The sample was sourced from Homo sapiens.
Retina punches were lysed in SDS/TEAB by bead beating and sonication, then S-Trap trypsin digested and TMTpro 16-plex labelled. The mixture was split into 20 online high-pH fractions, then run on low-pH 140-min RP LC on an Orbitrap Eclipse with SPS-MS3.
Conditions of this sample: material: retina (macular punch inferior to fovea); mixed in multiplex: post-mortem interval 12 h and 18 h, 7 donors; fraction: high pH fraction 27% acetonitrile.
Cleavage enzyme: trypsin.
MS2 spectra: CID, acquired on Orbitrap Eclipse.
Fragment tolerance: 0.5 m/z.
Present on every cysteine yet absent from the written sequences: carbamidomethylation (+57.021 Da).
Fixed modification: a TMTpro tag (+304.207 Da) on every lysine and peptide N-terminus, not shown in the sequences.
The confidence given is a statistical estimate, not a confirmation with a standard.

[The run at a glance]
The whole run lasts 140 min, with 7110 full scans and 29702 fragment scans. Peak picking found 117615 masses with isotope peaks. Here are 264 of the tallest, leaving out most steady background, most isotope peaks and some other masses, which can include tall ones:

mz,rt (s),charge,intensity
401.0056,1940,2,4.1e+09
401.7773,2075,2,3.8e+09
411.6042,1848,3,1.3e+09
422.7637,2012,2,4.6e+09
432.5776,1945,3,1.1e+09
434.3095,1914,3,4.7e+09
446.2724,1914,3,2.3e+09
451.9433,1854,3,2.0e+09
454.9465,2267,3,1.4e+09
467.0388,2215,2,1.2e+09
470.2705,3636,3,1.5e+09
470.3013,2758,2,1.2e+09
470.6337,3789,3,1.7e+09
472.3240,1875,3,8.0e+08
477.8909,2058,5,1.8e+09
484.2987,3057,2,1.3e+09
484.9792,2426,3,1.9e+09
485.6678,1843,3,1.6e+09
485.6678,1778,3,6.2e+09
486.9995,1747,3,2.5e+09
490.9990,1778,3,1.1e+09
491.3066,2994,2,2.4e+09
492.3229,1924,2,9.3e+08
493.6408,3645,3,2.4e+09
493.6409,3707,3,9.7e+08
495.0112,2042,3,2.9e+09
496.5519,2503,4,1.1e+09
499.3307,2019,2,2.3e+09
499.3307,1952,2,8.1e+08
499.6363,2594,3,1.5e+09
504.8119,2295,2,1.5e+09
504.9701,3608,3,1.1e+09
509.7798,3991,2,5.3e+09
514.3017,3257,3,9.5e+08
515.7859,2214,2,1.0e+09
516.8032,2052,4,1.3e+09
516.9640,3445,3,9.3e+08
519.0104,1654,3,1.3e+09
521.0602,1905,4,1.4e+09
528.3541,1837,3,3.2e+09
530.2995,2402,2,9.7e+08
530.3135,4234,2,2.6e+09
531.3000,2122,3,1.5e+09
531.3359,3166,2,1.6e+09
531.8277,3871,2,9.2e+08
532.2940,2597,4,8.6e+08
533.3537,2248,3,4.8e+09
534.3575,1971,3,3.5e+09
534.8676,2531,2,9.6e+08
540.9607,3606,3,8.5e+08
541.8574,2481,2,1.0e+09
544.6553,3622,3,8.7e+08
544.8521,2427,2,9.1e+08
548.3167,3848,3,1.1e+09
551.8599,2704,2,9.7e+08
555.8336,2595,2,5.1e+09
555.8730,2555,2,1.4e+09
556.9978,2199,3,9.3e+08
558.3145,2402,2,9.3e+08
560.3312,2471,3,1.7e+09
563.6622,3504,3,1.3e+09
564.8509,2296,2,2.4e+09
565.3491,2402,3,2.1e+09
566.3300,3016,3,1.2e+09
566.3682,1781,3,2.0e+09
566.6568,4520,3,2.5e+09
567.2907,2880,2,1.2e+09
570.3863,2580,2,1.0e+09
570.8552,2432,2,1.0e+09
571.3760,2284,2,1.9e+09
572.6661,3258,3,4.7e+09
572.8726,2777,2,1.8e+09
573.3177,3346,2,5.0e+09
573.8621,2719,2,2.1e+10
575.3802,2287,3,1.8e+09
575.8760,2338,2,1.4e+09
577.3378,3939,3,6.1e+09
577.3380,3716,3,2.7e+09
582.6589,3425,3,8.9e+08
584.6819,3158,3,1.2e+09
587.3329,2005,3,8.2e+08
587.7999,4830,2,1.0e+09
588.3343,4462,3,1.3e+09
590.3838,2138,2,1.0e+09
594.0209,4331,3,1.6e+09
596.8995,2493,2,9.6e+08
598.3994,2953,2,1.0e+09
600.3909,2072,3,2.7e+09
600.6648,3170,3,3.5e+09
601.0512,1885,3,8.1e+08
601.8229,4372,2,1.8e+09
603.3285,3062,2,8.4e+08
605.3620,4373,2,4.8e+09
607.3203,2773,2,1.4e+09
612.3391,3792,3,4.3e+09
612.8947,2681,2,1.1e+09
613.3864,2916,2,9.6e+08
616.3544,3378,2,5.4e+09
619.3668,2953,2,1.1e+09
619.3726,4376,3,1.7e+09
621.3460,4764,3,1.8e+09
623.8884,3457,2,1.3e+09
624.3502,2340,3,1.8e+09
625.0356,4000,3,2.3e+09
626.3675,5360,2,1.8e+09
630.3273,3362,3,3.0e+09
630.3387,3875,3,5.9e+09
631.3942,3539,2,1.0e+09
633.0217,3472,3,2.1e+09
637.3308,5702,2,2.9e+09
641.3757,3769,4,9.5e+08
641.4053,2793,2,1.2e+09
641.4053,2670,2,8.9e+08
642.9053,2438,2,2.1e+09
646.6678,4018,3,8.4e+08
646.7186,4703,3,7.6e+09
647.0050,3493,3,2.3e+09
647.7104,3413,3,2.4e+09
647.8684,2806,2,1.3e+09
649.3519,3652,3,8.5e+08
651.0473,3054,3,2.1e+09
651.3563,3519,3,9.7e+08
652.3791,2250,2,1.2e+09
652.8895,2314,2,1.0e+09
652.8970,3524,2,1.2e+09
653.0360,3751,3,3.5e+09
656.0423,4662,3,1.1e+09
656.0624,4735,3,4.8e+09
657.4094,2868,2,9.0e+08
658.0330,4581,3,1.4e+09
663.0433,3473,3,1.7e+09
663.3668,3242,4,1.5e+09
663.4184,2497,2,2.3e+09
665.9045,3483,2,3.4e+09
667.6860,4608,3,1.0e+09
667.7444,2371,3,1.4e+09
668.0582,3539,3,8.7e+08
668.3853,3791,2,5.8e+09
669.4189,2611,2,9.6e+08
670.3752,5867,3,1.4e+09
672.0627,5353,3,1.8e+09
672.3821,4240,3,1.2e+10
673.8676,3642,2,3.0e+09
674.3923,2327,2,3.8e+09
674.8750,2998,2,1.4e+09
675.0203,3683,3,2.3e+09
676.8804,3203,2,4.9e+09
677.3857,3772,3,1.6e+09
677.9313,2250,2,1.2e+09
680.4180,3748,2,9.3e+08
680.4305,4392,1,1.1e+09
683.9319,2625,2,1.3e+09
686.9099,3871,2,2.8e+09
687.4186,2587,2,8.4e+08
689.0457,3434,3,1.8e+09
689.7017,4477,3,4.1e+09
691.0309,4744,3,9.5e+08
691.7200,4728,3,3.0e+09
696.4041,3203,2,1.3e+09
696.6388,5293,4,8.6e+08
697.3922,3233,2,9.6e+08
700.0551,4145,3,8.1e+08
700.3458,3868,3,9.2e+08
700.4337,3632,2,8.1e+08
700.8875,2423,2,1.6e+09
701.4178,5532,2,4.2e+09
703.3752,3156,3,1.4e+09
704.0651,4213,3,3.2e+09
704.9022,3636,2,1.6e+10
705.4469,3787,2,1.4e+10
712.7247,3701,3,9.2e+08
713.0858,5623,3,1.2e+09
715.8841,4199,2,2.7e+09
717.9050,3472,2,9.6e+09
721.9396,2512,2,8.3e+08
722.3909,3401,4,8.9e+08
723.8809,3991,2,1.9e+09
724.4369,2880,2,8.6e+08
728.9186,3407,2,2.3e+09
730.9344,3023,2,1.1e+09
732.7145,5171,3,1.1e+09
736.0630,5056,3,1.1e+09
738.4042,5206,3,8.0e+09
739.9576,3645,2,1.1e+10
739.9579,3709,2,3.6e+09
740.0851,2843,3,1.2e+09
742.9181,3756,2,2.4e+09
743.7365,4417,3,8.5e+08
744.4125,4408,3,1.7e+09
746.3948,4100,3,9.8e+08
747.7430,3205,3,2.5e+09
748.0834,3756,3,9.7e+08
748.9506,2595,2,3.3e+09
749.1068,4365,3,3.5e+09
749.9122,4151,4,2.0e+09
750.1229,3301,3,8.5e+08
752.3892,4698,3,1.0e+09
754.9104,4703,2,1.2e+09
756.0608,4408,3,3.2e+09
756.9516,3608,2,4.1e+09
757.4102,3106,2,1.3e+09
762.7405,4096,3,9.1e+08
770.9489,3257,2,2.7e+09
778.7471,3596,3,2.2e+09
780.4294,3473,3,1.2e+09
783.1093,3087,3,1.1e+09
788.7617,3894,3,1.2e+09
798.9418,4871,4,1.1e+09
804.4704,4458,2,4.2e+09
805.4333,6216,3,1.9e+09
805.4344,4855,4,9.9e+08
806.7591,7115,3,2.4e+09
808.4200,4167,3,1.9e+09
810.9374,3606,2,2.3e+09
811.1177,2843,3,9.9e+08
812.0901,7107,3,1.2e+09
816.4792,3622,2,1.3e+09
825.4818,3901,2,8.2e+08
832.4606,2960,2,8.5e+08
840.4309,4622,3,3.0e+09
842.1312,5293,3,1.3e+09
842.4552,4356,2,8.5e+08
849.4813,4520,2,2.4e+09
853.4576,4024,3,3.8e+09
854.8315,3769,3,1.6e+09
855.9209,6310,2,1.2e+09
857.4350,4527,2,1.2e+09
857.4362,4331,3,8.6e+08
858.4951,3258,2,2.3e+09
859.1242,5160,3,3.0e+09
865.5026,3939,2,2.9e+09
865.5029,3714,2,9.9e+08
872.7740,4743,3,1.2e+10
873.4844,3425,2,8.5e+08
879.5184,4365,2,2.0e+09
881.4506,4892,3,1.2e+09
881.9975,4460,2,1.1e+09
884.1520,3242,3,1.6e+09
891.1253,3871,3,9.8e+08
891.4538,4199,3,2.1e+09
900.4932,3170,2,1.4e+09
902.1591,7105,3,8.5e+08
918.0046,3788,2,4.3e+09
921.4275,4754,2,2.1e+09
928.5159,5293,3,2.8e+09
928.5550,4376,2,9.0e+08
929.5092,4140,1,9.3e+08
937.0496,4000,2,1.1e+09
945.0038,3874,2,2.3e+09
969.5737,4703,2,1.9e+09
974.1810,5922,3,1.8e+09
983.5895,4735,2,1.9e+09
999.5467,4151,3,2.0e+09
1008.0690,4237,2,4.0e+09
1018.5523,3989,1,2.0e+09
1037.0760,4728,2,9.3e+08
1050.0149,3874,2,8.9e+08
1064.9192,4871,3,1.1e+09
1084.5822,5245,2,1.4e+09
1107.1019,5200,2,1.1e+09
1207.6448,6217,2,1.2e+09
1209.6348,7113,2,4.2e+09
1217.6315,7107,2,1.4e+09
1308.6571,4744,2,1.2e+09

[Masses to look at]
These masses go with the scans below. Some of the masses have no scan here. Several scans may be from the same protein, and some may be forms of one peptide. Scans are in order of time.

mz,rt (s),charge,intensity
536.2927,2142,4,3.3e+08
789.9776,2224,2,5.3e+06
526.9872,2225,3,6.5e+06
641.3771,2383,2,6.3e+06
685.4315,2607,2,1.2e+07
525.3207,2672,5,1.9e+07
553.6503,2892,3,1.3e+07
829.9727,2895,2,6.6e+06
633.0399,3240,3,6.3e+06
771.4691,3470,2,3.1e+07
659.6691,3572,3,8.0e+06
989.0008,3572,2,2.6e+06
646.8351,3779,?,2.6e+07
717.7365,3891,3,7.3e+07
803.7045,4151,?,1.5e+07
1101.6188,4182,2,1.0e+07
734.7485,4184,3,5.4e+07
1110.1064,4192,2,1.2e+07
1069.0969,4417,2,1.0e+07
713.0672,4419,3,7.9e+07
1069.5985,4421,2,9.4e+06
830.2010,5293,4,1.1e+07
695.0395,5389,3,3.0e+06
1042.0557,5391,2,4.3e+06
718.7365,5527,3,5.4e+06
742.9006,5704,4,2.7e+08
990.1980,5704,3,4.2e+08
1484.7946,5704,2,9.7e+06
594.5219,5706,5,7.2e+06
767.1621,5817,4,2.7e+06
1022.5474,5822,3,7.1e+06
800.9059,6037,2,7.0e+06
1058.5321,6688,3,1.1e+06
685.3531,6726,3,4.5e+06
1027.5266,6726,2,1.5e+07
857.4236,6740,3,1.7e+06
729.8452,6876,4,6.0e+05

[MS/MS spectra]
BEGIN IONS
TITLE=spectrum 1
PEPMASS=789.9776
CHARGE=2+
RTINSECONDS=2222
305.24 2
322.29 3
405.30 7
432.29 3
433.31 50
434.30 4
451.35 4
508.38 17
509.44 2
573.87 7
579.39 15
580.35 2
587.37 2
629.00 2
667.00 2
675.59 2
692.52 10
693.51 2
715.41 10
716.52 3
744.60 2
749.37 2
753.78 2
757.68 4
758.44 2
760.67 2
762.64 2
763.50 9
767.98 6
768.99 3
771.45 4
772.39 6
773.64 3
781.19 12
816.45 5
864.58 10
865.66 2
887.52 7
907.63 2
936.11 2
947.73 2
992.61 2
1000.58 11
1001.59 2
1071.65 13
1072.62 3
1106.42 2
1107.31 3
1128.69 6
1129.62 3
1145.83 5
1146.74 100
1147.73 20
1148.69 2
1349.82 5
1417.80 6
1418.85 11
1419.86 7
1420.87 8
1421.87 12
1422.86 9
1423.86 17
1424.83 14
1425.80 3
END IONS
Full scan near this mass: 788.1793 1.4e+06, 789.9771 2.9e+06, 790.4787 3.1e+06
Peak annotations: 451.35 (y1); 508.38 (y2); 579.39 (y3); 692.52 (y4); 763.50 (y5); 864.58 (y6); 992.61 (y7); 1146.74 (y9); 573.87 (y9^2); 433.31 (b1); 587.37 (b3); 715.41 (b4); 816.45 (b5); 887.52 (b6); 1000.58 (b7); 1071.65 (b8); 405.30 (a1); 781.19 (p-18^2); 509.44 (y2 13C); 580.35 (y3 13C); 693.51 (y4 13C); 716.52 (b4 13C); 865.66 (y6 13C); 1001.59 (b7 13C); 1072.62 (b8 13C); 1147.73 (y9 13C)
Candidates, best first:
1. QPGQTALAGK	0.99
From: Isoform 3 of Microtubule-associated protein 4 (MAP4, P27816-3)

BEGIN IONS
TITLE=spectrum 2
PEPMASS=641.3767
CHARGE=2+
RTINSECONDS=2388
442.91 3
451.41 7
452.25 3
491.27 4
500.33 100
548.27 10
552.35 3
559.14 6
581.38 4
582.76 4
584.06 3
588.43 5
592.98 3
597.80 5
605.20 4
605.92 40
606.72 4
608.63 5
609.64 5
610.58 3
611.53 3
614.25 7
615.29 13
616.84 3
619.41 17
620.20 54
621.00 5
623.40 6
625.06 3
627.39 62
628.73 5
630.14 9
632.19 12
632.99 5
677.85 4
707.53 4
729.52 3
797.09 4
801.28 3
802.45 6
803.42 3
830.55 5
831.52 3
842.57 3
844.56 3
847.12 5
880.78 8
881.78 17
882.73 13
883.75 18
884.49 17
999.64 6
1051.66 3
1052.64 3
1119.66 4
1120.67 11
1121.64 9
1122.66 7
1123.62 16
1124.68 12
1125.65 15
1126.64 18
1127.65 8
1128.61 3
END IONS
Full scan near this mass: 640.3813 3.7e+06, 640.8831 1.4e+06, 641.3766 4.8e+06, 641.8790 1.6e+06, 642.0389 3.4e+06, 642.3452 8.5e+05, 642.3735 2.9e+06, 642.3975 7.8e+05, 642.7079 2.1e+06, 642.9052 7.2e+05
Peak annotations: -
Candidates, best first: none found

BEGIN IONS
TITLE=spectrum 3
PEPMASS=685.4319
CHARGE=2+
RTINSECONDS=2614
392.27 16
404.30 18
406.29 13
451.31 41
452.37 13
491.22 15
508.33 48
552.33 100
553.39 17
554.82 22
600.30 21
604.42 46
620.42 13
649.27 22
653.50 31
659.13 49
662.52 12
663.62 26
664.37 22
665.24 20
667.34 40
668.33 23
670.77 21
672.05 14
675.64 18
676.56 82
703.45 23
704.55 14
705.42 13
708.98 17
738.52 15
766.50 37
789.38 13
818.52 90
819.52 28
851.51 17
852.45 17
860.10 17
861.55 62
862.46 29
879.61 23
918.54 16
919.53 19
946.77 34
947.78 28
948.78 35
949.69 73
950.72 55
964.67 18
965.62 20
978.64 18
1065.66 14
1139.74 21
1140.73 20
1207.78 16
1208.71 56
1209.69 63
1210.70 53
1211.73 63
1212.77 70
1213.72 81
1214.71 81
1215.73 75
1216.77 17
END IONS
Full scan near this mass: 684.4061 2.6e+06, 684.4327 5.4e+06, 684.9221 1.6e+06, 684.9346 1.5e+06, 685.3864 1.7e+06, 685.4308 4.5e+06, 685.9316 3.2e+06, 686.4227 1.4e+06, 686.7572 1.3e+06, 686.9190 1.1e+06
Peak annotations: 451.31 (y1); 552.33 (y2); 667.34 (y3); 766.50 (y4); 879.61 (y5); 978.64 (y6); 392.27 (b1); 491.22 (b2); 604.42 (b3); 703.45 (b4); 818.52 (b5); 919.53 (b6); 676.56 (p-18^2); 452.37 (y1 13C); 553.39 (y2 13C); 819.52 (b5 13C)
Candidates, best first:
1. SVIVDTK	0.95
From: Prolow-density lipoprotein receptor-related protein 1 (LRP1, Q07954) (or a close relative)

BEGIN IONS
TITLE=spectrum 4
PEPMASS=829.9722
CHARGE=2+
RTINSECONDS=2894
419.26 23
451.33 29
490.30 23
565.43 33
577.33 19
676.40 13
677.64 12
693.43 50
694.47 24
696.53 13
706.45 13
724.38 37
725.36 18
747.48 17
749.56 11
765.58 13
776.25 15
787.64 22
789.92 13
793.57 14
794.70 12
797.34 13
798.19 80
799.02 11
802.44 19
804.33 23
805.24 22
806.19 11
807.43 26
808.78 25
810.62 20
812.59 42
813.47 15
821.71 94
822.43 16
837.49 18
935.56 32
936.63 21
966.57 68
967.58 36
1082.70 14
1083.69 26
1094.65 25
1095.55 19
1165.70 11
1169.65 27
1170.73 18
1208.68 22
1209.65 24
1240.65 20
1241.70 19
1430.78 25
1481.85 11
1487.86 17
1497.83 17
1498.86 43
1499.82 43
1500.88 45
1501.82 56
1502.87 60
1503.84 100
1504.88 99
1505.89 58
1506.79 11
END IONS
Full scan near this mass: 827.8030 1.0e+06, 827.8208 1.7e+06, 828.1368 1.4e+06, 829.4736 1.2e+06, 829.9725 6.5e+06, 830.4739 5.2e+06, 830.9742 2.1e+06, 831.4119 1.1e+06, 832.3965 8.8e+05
Peak annotations: 451.33 (y1); 565.43 (y2); 693.43 (y3); 822.43 (y4); 935.56 (y5); 1082.70 (y6); 1169.65 (y7); 1240.65 (y8); 419.26 (b1); 490.30 (b2); 577.33 (b3); 724.38 (b4); 837.49 (b5); 966.57 (b6); 1094.65 (b7); 1208.68 (b8); 676.40 (y3-17); 706.45 (b4-18); 694.47 (y3 13C); 725.36 (b4 13C); 936.63 (y5 13C); 967.58 (b6 13C); 1095.55 (b7 13C); 1170.73 (y7 13C); 1241.70 (y8 13C)
Candidates, best first:
1. NASFLEQNK	0.99
From: Isoform 3 of Microtubule-associated protein 4 (MAP4, P27816-3)

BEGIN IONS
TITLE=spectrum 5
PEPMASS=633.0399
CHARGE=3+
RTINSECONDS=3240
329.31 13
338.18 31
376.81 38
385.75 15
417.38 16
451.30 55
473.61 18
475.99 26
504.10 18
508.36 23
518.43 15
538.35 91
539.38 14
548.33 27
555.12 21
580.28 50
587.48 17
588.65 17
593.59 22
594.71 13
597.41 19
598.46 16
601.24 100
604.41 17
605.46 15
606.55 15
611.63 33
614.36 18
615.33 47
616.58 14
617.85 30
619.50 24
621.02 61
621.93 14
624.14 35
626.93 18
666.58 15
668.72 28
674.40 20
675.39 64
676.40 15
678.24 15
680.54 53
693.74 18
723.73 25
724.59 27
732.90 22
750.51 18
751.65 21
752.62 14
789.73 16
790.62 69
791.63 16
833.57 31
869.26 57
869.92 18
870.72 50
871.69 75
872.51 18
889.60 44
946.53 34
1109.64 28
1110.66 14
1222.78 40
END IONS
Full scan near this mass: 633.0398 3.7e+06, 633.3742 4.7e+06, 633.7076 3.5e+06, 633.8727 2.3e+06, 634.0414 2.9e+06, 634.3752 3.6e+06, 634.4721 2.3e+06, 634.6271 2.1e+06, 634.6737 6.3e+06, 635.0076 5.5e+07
Peak annotations: 451.30 (y1); 538.35 (y2); 675.39 (y3); 338.18 (y3^2); 732.90 (y11^2); 604.41 (b3); 833.57 (b6); 417.38 (b6^2); 946.53 (b7); 1109.64 (b8); 1222.78 (b9); 611.63 (b9^2); 680.54 (b10^2); 539.38 (y2 13C); 676.40 (y3 13C); 1110.66 (b8 13C)
Candidates, best first:
1. ELGTAGLYLHSK	0.99
From: Isoform 3 of Microtubule-associated protein 4 (MAP4, P27816-3)

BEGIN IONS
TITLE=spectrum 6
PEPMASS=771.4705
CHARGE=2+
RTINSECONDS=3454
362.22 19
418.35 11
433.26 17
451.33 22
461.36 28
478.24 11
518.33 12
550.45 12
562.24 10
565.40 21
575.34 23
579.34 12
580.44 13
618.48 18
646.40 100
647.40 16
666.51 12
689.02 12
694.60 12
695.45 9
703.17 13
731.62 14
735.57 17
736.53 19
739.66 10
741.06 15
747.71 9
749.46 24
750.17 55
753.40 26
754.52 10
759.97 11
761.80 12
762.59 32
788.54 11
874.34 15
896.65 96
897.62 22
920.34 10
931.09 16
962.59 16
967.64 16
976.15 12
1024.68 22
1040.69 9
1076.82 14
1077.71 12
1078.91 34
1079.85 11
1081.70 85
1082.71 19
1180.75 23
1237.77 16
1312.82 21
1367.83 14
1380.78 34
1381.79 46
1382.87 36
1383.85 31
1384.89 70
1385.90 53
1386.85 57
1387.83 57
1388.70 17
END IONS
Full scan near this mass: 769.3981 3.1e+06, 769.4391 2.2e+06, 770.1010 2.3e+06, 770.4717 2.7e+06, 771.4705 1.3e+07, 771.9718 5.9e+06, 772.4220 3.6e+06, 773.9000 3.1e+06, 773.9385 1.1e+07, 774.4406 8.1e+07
Peak annotations: 896.65 (y8); 967.64 (y9); 1024.68 (y10); 1081.70 (y11); 1180.75 (y12); 362.22 (b1); 461.36 (b2); 518.33 (b3); 575.34 (b4); 646.40 (b5); 1040.69 (b9); 1367.83 (b12); 433.26 (a2); 618.48 (a5); 762.59 (p-18^2); 647.40 (b5 13C); 897.62 (y8 13C); 1082.71 (y11 13C)
Candidates, best first:
1. GVGGAPPTVTLLR	0.99
From: Prolow-density lipoprotein receptor-related protein 1 (LRP1, Q07954)

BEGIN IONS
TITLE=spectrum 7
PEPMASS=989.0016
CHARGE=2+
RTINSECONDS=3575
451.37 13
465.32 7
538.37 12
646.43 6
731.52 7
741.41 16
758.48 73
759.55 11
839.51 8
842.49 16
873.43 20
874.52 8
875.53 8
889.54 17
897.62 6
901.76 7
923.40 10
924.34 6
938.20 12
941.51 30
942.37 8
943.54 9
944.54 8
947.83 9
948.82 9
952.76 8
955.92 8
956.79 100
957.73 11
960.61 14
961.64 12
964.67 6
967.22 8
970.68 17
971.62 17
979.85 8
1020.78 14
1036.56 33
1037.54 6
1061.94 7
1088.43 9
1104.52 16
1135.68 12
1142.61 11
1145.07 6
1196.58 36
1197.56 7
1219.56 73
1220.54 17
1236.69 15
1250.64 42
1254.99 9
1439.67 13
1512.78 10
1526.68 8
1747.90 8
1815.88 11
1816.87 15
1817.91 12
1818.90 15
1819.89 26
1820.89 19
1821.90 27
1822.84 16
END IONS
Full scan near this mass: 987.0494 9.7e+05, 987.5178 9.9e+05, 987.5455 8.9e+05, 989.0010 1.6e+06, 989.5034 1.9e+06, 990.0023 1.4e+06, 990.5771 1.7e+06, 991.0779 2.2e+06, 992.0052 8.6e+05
Peak annotations: 451.37 (y1); 538.37 (y2); 758.48 (y4); 873.43 (y5); 1036.56 (y6); 1135.68 (y7); 1236.69 (y8); 1512.78 (y10); 465.32 (b1); 741.41 (b3); 842.49 (b4); 941.51 (b5); 1104.52 (b6); 1219.56 (b7); 1439.67 (b9); 1526.68 (b10); 923.40 (b5-18); 979.85 (p-18^2); 759.55 (y4 13C); 874.52 (y5 13C); 924.34 (b5-18 13C); 942.37 (b5 13C); 1037.54 (y6 13C); 1220.54 (b7 13C)
Candidates, best first:
1. CFETVYDGYSK	0.99
From: Ly-6/neurotoxin-like protein 1 (LYNX1, P0DP58)

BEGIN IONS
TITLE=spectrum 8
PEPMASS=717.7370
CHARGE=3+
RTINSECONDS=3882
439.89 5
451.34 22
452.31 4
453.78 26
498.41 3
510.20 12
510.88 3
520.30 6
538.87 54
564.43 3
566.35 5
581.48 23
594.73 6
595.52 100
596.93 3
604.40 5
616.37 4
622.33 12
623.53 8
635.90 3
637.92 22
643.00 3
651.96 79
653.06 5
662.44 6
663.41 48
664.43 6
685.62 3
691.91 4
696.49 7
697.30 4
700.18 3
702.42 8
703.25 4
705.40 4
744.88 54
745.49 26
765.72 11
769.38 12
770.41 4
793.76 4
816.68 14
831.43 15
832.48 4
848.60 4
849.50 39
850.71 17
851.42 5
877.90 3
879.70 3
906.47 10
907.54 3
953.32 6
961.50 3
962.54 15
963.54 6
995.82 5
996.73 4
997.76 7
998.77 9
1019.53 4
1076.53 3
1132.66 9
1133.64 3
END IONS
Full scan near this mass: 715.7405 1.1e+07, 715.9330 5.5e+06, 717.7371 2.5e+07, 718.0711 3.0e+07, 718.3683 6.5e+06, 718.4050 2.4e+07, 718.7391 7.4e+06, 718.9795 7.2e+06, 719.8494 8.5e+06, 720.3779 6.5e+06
Peak annotations: 451.34 (y1); 566.35 (y2); 663.41 (y3); 849.50 (y5); 962.54 (y6); 1132.66 (y8); 691.91 (y10^2); 765.72 (y11^2); 622.33 (b3); 769.38 (b4); 906.47 (b5); 453.78 (b5^2); 1019.53 (b6); 510.20 (b6^2); 1076.53 (b7); 595.52 (b8^2); 651.96 (b9^2); 744.88 (b11^2); 702.42 (y4-18); 831.43 (y5-18); 452.31 (y1 13C); 664.43 (y3 13C); 703.25 (y4-18 13C); 770.41 (b4 13C); 907.54 (b5 13C); 963.54 (y6 13C); 1133.64 (y8 13C)
Candidates, best first:
1. TSEFHLGLIEGPDK	0.99
From: Isoform 3 of Microtubule-associated protein 4 (MAP4, P27816-3)

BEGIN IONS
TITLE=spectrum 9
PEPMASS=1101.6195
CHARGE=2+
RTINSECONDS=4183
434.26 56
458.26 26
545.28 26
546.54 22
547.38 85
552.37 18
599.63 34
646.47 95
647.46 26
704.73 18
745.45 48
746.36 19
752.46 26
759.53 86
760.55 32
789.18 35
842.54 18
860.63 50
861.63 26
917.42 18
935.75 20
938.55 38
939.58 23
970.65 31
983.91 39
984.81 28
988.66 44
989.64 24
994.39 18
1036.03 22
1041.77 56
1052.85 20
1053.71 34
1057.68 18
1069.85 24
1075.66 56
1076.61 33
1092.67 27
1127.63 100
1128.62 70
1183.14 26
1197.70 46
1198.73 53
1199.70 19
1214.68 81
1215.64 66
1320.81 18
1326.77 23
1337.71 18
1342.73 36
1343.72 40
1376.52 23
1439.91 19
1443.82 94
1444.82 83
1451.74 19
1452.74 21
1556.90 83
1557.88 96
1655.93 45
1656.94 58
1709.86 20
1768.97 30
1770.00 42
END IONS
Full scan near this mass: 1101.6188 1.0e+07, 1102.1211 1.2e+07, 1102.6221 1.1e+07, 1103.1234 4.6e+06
Peak annotations: 458.26 (y4); 545.28 (y5); 745.45 (y7); 1127.63 (y11); 1214.68 (y12); 1342.73 (y13); 1443.82 (y14); 1556.90 (y15); 1655.93 (y16); 1768.97 (y17); 434.26 (b1); 547.38 (b2); 646.47 (b3); 759.53 (b4); 860.63 (b5); 988.66 (b6); 1075.66 (b7); 842.54 (b5-18); 970.65 (b6-18); 1057.68 (b7-18); 1326.77 (b10-18); 1439.91 (b11-18); 1092.67 (p-18^2); 647.46 (b3 13C); 746.36 (y7 13C); 760.55 (b4 13C); 861.63 (b5 13C); 989.64 (b6 13C); 1076.61 (b7 13C); 1128.62 (y11 13C); 1215.64 (y12 13C); 1444.82 (y14 13C); 1557.88 (y15 13C)
Candidates, best first:
1. EIVLTQSPATLSLSPGER	0.99
From: Immunoglobulin kappa variable 3D-20 (IGKV3D-20, A0A0C4DH25) (or a close relative)

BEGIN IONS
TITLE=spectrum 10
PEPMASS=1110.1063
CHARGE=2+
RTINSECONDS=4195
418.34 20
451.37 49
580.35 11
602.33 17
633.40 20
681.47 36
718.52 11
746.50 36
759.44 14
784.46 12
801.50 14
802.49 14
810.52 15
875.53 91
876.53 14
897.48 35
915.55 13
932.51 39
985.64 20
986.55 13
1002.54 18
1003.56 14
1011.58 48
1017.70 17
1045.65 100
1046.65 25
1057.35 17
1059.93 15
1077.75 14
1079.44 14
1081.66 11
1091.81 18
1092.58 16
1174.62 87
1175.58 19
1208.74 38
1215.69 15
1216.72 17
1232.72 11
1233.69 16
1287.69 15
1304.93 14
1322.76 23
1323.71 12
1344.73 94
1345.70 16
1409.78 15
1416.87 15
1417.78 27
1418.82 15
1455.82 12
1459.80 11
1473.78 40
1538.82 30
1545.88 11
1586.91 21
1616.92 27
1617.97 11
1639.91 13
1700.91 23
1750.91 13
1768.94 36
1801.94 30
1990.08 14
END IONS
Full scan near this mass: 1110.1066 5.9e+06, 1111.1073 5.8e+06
Peak annotations: 451.37 (y1); 580.35 (y2); 681.47 (y3); 810.52 (y4); 897.48 (y5); 1011.58 (y6); 1174.62 (y7); 1287.69 (y8); 1344.73 (y9); 1473.78 (y10); 1586.91 (y11); 1700.91 (y12); 1801.94 (y13); 418.34 (b1); 633.40 (b3); 746.50 (b4); 875.53 (b5); 932.51 (b6); 1045.65 (b7); 1208.74 (b8); 1322.76 (b9); 1409.78 (b10); 1538.82 (b11); 1639.91 (b12); 1768.94 (b13); 1455.82 (y10-18); 915.55 (b6-17); 1750.91 (b13-18); 718.52 (a4); 1017.70 (a7); 876.53 (b5 13C); 1046.65 (b7 13C); 1175.58 (y7 13C); 1323.71 (b9 13C); 1345.70 (y9 13C)
Candidates, best first:
1. LTNLEGIYNSETEK	0.99
From: Unconventional myosin-Va (MYO5A, Q9Y4I1)

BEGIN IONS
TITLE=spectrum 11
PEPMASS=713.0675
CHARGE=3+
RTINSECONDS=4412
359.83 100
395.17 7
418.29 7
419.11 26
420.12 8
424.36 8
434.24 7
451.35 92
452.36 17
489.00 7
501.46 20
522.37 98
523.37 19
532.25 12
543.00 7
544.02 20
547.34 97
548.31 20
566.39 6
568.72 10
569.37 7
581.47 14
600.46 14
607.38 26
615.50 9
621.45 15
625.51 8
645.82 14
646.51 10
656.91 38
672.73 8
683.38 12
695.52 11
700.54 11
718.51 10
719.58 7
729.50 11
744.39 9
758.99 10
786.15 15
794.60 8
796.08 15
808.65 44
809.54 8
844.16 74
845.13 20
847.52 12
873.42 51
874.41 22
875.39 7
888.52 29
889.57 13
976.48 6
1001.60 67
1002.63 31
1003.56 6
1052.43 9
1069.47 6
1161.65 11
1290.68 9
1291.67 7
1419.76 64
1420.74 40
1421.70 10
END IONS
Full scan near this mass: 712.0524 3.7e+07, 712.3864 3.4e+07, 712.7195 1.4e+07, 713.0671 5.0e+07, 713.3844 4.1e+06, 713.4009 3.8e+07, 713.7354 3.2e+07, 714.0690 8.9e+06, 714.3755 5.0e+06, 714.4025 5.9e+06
Peak annotations: 451.35 (y1); 522.37 (y2); 621.45 (y3); 718.51 (y4); 359.83 (y4^2); 847.52 (y5); 424.36 (y5^2); 976.48 (y6); 489.00 (y6^2); 568.72 (y7^2); 625.51 (y8^2); 796.08 (y11^2); 434.24 (b1); 547.34 (b2); 888.52 (b5); 1001.60 (b6); 501.46 (b6^2); 1161.65 (b7); 581.47 (b7^2); 1290.68 (b8); 645.82 (b8^2); 1419.76 (b9); 758.99 (b10^2); 808.65 (b11^2); 844.16 (b12^2); 700.54 (y4-18); 452.36 (y1 13C); 523.37 (y2 13C); 548.31 (b2 13C); 889.57 (b5 13C); 1002.63 (b6 13C); 1291.67 (b8 13C); 1420.74 (b9 13C)
Candidates, best first:
1. EIPPFICEEPVAK	0.99
From: Isoform 3 of Microtubule-associated protein 4 (MAP4, P27816-3)

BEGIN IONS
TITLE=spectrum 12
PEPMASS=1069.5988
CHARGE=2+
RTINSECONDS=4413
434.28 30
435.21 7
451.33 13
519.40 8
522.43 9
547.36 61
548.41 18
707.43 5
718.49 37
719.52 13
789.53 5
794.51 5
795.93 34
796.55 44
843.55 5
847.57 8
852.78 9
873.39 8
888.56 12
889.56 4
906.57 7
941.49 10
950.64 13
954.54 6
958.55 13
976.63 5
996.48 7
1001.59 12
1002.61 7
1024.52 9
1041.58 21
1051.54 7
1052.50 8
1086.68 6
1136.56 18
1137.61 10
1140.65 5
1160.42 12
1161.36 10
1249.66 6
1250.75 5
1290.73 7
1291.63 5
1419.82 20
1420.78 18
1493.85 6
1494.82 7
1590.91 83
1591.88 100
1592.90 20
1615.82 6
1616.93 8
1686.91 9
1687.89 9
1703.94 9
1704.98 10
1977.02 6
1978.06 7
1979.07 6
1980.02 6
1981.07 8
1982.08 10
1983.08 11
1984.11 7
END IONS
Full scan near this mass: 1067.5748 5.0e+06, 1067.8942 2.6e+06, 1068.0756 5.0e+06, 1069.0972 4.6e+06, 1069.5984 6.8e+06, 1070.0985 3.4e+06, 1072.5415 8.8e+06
Peak annotations: 451.33 (y1); 522.43 (y2); 718.49 (y4); 847.57 (y5); 976.63 (y6); 1136.56 (y7); 1249.66 (y8); 1493.85 (y10); 1590.91 (y11); 795.93 (y11^2); 1703.94 (y12); 852.78 (y12^2); 434.28 (b1); 547.36 (b2); 888.56 (b5); 1001.59 (b6); 1290.73 (b8); 1419.82 (b9); 1615.82 (b11); 1686.91 (b12); 958.55 (y6-18); 843.55 (y12-18^2); 519.40 (a2); 435.21 (b1 13C); 548.41 (b2 13C); 719.52 (y4 13C); 889.56 (b5 13C); 1002.61 (b6 13C); 1137.61 (y7 13C); 1250.75 (y8 13C); 1291.63 (b8 13C); 1420.78 (b9 13C); 1494.82 (y10 13C); 1591.88 (y11 13C); 1687.89 (b12 13C); 1704.98 (y12 13C)
Candidates, best first:
1. EIPPFICEEPVAK selected as M+1	0.99
From: Isoform 3 of Microtubule-associated protein 4 (MAP4, P27816-3)

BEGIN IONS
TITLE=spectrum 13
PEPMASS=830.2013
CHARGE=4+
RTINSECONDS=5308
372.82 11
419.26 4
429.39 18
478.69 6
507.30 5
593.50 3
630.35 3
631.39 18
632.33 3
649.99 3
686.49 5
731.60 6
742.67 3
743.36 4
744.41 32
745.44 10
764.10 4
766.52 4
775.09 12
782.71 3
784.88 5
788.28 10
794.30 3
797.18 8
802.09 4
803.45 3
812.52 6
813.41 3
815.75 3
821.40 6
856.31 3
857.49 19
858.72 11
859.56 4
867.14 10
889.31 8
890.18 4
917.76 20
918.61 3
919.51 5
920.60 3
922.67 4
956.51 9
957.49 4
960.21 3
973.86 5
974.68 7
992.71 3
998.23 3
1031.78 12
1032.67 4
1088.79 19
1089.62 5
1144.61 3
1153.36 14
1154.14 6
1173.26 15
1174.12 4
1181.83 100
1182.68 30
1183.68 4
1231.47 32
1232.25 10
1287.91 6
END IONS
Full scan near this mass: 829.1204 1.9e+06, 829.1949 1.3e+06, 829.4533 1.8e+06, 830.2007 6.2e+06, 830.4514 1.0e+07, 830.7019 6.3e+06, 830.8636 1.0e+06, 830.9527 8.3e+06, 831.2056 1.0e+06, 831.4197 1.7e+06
Peak annotations: 919.51 (y8); 775.09 (y13^2); 867.14 (y15^2); 917.76 (y16^2); 1031.78 (y18^2); 1088.79 (y19^2); 1153.36 (y20^2); 1181.83 (y21^2); 788.28 (y21^3); 1231.47 (y22^2); 1287.91 (y23^2); 419.26 (b1); 631.39 (b3); 744.41 (b4); 372.82 (b4^2); 857.49 (b5); 429.39 (b5^2); 956.51 (b6); 632.33 (b3 13C); 745.44 (b4 13C); 920.60 (y8 13C); 957.49 (b6 13C)
Candidates, best first:
1. NPDILVGENDLTALSYLHEPAVLHNLR	0.99
From: Unconventional myosin-Va (MYO5A, Q9Y4I1) (or a close relative)

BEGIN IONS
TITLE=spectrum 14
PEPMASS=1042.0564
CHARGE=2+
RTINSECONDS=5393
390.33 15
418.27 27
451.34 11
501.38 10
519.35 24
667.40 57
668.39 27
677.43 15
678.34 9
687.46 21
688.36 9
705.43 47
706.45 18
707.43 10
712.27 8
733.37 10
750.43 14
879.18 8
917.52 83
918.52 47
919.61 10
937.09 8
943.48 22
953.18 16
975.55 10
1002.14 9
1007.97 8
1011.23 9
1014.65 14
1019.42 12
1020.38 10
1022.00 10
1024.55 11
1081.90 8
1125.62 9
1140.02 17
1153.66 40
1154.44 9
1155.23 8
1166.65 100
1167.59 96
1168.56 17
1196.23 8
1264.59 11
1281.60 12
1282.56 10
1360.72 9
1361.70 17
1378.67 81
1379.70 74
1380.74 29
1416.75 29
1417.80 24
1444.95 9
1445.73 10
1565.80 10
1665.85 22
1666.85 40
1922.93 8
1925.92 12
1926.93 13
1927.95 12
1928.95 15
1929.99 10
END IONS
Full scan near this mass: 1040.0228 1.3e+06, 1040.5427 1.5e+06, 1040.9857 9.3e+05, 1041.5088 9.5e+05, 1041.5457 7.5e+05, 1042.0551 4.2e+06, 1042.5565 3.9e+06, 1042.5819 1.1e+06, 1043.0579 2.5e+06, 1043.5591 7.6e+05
Peak annotations: 667.40 (y5); 1166.65 (y10); 1281.60 (y11); 1378.67 (y12); 1665.85 (y14); 418.27 (b1); 519.35 (b2); 705.43 (b3); 917.52 (b5); 1416.75 (b10); 1264.59 (y11-17); 1360.72 (y12-18); 1361.70 (y12-17); 501.38 (b2-18); 687.46 (b3-18); 390.33 (a1); 677.43 (a3); 668.39 (y5 13C); 688.36 (b3-18 13C); 706.45 (b3 13C); 918.52 (b5 13C); 1282.56 (y11 13C); 1379.70 (y12 13C); 1417.80 (b10 13C)
Candidates, best first:
1. ITWPN[+0.9840]GLTLDYVTER	0.90
From: Prolow-density lipoprotein receptor-related protein 1 (LRP1, Q07954)

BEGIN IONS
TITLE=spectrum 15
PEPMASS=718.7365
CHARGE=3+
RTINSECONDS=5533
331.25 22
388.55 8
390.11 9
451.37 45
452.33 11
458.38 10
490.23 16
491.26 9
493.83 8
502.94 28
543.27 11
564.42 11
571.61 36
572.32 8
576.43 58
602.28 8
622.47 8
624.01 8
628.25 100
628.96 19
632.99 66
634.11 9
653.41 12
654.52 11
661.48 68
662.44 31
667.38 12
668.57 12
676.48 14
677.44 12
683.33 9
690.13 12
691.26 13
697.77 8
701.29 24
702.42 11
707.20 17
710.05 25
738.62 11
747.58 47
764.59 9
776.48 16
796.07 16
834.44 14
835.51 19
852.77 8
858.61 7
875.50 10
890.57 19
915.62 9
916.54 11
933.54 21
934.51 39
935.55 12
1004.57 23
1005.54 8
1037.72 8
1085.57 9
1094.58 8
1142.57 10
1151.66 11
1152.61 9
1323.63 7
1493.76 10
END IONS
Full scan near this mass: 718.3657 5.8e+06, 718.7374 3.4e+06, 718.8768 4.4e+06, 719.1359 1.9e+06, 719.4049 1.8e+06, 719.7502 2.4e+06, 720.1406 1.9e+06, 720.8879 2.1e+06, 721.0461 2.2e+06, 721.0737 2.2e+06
Peak annotations: 451.37 (y1); 564.42 (y2); 661.48 (y3); 331.25 (y3^2); 776.48 (y4); 890.57 (y5); 875.50 (b5); 1004.57 (b6); 1151.66 (b7); 632.99 (b8^2); 690.13 (b9^2); 1493.76 (b10); 747.58 (b10^2); 796.07 (b11^2); 852.77 (b12^2); 858.61 (b5-17); 624.01 (b8-18^2); 738.62 (b10-18^2); 452.33 (y1 13C); 662.44 (y3 13C); 1005.54 (b6 13C); 1152.61 (b7 13C)
Candidates, best first:
1. VDNLEEFLNDPLK	0.99
From: General transcription factor 3C polypeptide 1 (GTF3C1, Q12789)

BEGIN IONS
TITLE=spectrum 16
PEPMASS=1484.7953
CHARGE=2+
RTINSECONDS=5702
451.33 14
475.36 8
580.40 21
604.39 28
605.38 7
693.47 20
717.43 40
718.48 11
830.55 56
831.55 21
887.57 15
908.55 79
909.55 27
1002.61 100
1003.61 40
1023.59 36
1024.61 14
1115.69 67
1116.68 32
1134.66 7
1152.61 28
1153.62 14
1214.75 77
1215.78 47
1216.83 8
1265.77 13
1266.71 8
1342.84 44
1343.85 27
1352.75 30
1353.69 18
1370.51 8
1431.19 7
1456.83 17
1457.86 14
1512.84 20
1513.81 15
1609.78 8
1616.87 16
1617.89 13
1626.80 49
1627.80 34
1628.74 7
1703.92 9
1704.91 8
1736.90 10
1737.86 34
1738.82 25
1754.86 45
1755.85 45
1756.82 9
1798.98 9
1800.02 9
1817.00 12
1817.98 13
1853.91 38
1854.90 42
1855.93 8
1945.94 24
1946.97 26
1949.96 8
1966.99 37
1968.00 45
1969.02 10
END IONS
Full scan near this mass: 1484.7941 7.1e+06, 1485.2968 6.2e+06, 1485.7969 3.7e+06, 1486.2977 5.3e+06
Peak annotations: 451.33 (y1); 580.40 (y2); 693.47 (y3); 908.55 (y5); 1023.59 (y6); 1152.61 (y7); 1265.77 (y8); 1352.75 (y9); 1512.84 (y10); 1626.80 (y11); 1754.86 (y12); 1853.91 (y13); 1966.99 (y14); 475.36 (b2); 604.39 (b3); 717.43 (b4); 830.55 (b5); 887.57 (b6); 1002.61 (b7); 1115.69 (b8); 1214.75 (b9); 1342.84 (b10); 1456.83 (b11); 1616.87 (b12); 1703.92 (b13); 1817.00 (b14); 1945.94 (b15); 1134.66 (y7-18); 1609.78 (y11-17); 1736.90 (y12-18); 1737.86 (y12-17); 1949.96 (y14-17); 1798.98 (b14-18); 605.38 (b3 13C); 718.48 (b4 13C); 831.55 (b5 13C); 909.55 (y5 13C); 1003.61 (b7 13C); 1024.61 (y6 13C); 1116.68 (b8 13C); 1153.62 (y7 13C); 1215.78 (b9 13C); 1266.71 (y8 13C); 1343.85 (b10 13C); 1353.69 (y9 13C); 1457.86 (b11 13C); 1513.81 (y10 13C); 1617.89 (b12 13C); 1627.80 (y11 13C); 1704.91 (b13 13C); 1738.82 (y12-17 13C); 1755.85 (y12 13C); 1800.02 (b14-18 13C); 1817.98 (b14 13C); 1854.90 (y13 13C); 1946.97 (b15 13C); 1968.00 (y14 13C)
Candidates, best first:
1. AVELLGDIVQNCSLEDSQIEK	0.99
From: Cytochrome b-c1 complex subunit 1, mitochondrial (UQCRC1, P31930)

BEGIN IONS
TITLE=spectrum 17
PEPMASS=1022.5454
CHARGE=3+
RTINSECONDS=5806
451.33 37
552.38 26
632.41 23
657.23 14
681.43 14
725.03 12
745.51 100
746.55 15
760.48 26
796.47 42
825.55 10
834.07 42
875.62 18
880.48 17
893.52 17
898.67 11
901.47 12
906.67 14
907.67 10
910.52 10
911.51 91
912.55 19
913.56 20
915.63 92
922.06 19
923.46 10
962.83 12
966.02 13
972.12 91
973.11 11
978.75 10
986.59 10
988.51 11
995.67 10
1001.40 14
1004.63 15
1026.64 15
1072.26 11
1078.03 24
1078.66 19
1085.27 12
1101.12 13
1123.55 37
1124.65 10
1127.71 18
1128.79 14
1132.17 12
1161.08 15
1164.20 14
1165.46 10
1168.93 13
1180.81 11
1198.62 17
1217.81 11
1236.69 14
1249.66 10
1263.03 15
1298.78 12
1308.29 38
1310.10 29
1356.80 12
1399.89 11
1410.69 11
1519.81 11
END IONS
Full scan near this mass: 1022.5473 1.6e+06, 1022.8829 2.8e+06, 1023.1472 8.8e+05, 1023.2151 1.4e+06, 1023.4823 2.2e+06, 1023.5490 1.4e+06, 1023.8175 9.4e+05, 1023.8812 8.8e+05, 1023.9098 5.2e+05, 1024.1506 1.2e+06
Peak annotations: 451.33 (y1); 552.38 (y2); 681.43 (y3); 796.47 (y4); 911.51 (y5); 1123.55 (y7); 1236.69 (y8); 1399.89 (y9); 1161.08 (y17^2); 1217.81 (y18^2); 632.41 (b3); 745.51 (b4); 913.56 (b6); 1026.64 (b7); 1127.71 (b8); 1356.80 (b10); 1519.81 (b11); 760.48 (b11^2); 834.07 (b12^2); 915.63 (b13^2); 972.12 (b14^2); 1078.03 (b16^2); 1308.29 (b20^2); 906.67 (b13-18^2); 746.55 (b4 13C); 1124.65 (y7 13C); 1128.79 (b8 13C)
Candidates, best first:
1. VEVLPALTDNYM[+15.9949]YLVIDDETK	0.99
From: Hydroxyacylglutathione hydrolase, mitochondrial (HAGH, Q16775)

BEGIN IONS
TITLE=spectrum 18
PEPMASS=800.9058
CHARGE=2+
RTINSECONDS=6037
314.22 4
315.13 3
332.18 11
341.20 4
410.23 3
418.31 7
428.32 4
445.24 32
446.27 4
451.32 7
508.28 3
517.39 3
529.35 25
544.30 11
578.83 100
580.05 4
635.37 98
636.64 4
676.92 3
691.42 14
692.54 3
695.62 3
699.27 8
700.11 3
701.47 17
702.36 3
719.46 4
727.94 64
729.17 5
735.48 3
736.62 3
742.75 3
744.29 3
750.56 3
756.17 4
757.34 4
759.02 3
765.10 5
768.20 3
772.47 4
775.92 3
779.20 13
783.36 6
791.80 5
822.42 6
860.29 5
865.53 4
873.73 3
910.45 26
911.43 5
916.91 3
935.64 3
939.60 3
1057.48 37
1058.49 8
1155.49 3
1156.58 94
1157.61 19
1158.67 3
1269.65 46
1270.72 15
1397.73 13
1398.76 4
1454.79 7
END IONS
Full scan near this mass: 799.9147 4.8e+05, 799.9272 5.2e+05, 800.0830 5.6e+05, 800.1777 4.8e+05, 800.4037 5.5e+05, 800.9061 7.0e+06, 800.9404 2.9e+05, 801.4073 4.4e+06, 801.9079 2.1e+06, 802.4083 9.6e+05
Peak annotations: 332.18 (y3); 445.24 (y4); 544.30 (y5); 691.42 (y6); 822.42 (y7); 418.31 (b1); 779.20 (b4); 910.45 (b5); 1057.48 (b6); 1156.58 (b7); 1269.65 (b8); 1397.73 (b9); 1454.79 (b10); 314.22 (y3-18); 446.27 (y4 13C); 692.54 (y6 13C); 911.43 (b5 13C); 1058.49 (b6 13C); 1157.61 (b7 13C); 1270.72 (b8 13C); 1398.76 (b9 13C)
Candidates, best first:
1. IDDMMFVLQGQ	0.99
From: Cytochrome b-c1 complex subunit 1, mitochondrial (UQCRC1, P31930)

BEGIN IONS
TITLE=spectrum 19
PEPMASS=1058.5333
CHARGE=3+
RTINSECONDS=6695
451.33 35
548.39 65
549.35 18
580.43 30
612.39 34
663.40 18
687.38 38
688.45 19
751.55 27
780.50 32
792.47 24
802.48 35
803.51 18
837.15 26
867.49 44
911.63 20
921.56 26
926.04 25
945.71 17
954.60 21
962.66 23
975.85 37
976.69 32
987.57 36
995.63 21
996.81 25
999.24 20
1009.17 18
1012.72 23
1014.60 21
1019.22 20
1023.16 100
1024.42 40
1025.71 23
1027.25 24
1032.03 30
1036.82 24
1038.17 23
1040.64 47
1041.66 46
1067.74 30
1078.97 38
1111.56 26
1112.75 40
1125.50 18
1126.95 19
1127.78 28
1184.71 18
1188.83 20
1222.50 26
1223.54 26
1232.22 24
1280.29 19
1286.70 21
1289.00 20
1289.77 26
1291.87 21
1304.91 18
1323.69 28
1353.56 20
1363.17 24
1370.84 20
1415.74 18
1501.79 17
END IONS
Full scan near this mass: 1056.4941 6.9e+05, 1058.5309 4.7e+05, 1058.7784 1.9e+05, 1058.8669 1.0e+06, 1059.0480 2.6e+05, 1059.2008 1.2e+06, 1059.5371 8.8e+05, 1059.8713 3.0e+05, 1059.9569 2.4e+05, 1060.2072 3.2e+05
Peak annotations: 451.33 (y1); 548.39 (y2); 663.40 (y3); 792.47 (y4); 921.56 (y5); 1222.50 (y7); 1323.69 (y8); 837.15 (y10^2); 995.63 (y12^2); 1024.42 (y13^2); 687.38 (b4); 802.48 (b5); 1012.72 (b7); 1184.71 (b9); 1370.84 (b10); 1501.79 (b11); 751.55 (b11^2); 926.04 (b13^2); 1126.95 (b16^2); 549.35 (y2 13C); 688.45 (b4 13C); 803.51 (b5 13C)
Candidates, best first:
1. AIVVDPLN[+0.9840]GWMYWTDWEEDPK	0.95
From: Prolow-density lipoprotein receptor-related protein 1 (LRP1, Q07954)

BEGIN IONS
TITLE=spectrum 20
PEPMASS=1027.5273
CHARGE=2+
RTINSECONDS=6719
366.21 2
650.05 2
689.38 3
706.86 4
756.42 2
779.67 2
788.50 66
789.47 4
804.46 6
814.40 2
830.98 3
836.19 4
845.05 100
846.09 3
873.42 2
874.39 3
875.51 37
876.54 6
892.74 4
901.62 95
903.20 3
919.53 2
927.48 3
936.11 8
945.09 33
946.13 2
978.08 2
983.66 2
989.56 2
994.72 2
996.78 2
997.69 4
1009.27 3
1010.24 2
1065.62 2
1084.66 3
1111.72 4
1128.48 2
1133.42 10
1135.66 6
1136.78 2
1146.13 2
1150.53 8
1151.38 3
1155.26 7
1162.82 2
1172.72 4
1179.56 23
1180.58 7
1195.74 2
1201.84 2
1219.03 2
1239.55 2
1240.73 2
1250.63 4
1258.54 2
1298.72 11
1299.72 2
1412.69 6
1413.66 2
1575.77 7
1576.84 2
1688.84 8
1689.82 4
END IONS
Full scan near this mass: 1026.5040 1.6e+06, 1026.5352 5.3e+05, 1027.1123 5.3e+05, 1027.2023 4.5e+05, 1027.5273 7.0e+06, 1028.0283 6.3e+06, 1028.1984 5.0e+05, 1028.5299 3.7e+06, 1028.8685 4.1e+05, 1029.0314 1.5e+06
Peak annotations: 366.21 (y3); 756.42 (y6); 919.53 (y7); 1179.56 (y9); 1250.63 (y10); 689.38 (b4); 804.46 (b5); 875.51 (b6); 1135.66 (b8); 1298.72 (b9); 1412.69 (b10); 1688.84 (b12); 876.54 (b6 13C); 1136.78 (b8 13C); 1180.58 (y9 13C); 1299.72 (b9 13C); 1413.66 (b10 13C); 1689.82 (b12 13C)
Candidates, best first:
1. GVDLDAPYYNYIISF	0.99
From: Prolow-density lipoprotein receptor-related protein 1 (LRP1, Q07954)

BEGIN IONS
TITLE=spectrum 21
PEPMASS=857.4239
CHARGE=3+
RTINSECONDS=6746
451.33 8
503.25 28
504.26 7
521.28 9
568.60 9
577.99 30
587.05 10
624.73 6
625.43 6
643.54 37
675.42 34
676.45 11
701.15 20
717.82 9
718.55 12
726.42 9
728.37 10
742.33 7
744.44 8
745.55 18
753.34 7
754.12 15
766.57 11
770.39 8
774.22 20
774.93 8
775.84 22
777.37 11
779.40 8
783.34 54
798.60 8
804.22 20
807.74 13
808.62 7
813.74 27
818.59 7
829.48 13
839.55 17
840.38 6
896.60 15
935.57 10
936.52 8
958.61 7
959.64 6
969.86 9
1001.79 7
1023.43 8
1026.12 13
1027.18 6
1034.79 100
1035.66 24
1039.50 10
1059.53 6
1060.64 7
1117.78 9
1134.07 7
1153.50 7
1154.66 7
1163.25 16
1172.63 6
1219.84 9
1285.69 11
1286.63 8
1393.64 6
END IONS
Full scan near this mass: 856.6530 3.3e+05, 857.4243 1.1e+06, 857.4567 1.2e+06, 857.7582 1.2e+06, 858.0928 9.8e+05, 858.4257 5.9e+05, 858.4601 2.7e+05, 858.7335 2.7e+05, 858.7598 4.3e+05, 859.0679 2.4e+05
Peak annotations: 503.25 (y4); 745.55 (y6); 1023.43 (y8); 675.42 (b3); 958.61 (b5); 1059.53 (b6); 1172.63 (b7); 587.05 (b7^2); 701.15 (b9^2); 1034.79 (b14^2); 1163.25 (b16^2); 1219.84 (b17^2); 728.37 (y6-17); 1153.50 (y9-17); 744.44 (a4); 643.54 (b8^2 or y10^2); 1285.69 (b8 or y10); 504.26 (y4 13C); 676.45 (b3 13C); 959.64 (b5 13C)
Candidates, best first:
1. EQIPWTLIDFYDNQPCIN	0.90
From: Unconventional myosin-Va (MYO5A, Q9Y4I1)

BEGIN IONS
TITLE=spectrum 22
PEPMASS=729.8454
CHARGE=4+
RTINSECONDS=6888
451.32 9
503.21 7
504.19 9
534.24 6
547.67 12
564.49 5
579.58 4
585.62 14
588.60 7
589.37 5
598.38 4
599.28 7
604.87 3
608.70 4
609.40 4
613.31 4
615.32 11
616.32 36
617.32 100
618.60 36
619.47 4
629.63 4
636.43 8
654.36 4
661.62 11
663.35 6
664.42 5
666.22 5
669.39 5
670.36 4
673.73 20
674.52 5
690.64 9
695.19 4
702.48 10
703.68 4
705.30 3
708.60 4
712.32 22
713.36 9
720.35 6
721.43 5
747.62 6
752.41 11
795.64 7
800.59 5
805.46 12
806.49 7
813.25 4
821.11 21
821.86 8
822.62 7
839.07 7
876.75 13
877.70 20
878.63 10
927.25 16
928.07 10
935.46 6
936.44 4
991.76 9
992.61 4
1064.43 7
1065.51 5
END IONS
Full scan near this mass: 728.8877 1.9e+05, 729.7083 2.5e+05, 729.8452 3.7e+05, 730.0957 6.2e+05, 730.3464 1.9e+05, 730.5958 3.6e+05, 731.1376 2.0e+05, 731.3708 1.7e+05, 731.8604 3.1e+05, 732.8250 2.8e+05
Peak annotations: 534.24 (y4); 663.35 (y5); 720.35 (y6); 935.46 (y8); 1064.43 (y9); 821.11 (b11^2); 877.70 (b12^2); 927.25 (b13^2); 991.76 (b14^2); 712.32 (y12^2 or b9^2); 936.44 (y8 13C); 1065.51 (y9 13C)
Candidates, best first:
1. ELHDMFVDMAM[+15.9949]LVESQGEMIDR	0.40
2. ELHDM[+15.9949]FVDMAMLVESQGEMIDR	0.40
3. ELHDMFVDM[+15.9949]AMLVESQGEMIDR	0.15
The fragments leave the site open.
From: Syntaxin-1B (STX1B, P61266)

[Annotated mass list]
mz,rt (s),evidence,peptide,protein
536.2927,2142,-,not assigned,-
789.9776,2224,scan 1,QPGQTALAGK,MAP4
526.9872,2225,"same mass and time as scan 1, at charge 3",QPGQTALAGK,MAP4
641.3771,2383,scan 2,not assigned,-
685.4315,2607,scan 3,SVIVDTK,LRP1 (or a close relative)
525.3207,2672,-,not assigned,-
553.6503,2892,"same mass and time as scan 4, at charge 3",NASFLEQNK,MAP4
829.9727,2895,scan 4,NASFLEQNK,MAP4
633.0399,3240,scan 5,ELGTAGLYLHSK,MAP4
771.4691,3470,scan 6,GVGGAPPTVTLLR,LRP1
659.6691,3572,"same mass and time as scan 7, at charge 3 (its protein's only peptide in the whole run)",CFETVYDGYSK,LYNX1 (rests on one peptide)
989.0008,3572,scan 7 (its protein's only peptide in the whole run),CFETVYDGYSK,LYNX1 (rests on one peptide)
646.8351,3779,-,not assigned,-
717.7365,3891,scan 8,TSEFHLGLIEGPDK,MAP4
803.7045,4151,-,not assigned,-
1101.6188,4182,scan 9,EIVLTQSPATLSLSPGER,IGKV3D-20 (or a close relative)
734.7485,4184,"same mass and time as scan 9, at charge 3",EIVLTQSPATLSLSPGER,IGKV3D-20 (or a close relative)
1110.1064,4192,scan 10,LTNLEGIYNSETEK,MYO5A
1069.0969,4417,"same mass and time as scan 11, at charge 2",EIPPFICEEPVAK,MAP4
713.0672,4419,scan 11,EIPPFICEEPVAK,MAP4
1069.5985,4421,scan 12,EIPPFICEEPVAK selected as M+1,MAP4
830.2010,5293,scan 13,NPDILVGENDLTALSYLHEPAVLHNLR,MYO5A (or a close relative)
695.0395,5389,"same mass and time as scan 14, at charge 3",ITWPN[+0.9840]GLTLDYVTER,LRP1
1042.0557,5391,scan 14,ITWPN[+0.9840]GLTLDYVTER,LRP1
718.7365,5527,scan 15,VDNLEEFLNDPLK,GTF3C1
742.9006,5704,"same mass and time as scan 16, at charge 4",AVELLGDIVQNCSLEDSQIEK,UQCRC1
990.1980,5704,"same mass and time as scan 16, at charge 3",AVELLGDIVQNCSLEDSQIEK,UQCRC1
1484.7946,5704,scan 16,AVELLGDIVQNCSLEDSQIEK,UQCRC1
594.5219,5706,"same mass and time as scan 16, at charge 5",AVELLGDIVQNCSLEDSQIEK,UQCRC1
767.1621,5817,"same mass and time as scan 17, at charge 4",VEVLPALTDNYM[+15.9949]YLVIDDETK,HAGH
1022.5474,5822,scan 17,VEVLPALTDNYM[+15.9949]YLVIDDETK,HAGH
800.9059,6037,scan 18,IDDMMFVLQGQ,UQCRC1
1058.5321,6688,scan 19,AIVVDPLN[+0.9840]GWMYWTDWEEDPK,LRP1
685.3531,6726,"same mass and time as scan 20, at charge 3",GVDLDAPYYNYIISF,LRP1
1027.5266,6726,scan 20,GVDLDAPYYNYIISF,LRP1
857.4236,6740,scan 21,EQIPWTLIDFYDNQPCIN,MYO5A
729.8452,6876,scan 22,ELHDMFVDMAM[+15.9949]LVESQGEMIDR (site uncertain),STX1B

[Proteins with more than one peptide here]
- Scans 1, 4, 5, 8, 11 and 12: 5 peptides of Isoform 3 of Microtubule-associated protein 4 (MAP4, P27816-3). These scans cover residues 68-76, 126-139, 381-393, 412-423 and 458-467 of its 539 residues.
- Scans 3, 6, 14, 19 and 20: 5 peptides of Prolow-density lipoprotein receptor-related protein 1 (LRP1, Q07954). These scans cover residues 652-672, 771-783, 1595-1609 and 3181-3202 of its 4544 residues. 1 of the peptides could also come from a close relative.
- Scans 10, 13 and 21: 3 peptides of Unconventional myosin-Va (MYO5A, Q9Y4I1). These scans cover residues 64-90, 480-497 and 950-963 of its 1855 residues. 1 of the peptides could also come from a close relative.
- Scans 16 and 18: 2 peptides of Cytochrome b-c1 complex subunit 1, mitochondrial (UQCRC1, P31930). These scans cover residues 143-163 and 365-375 of its 480 residues.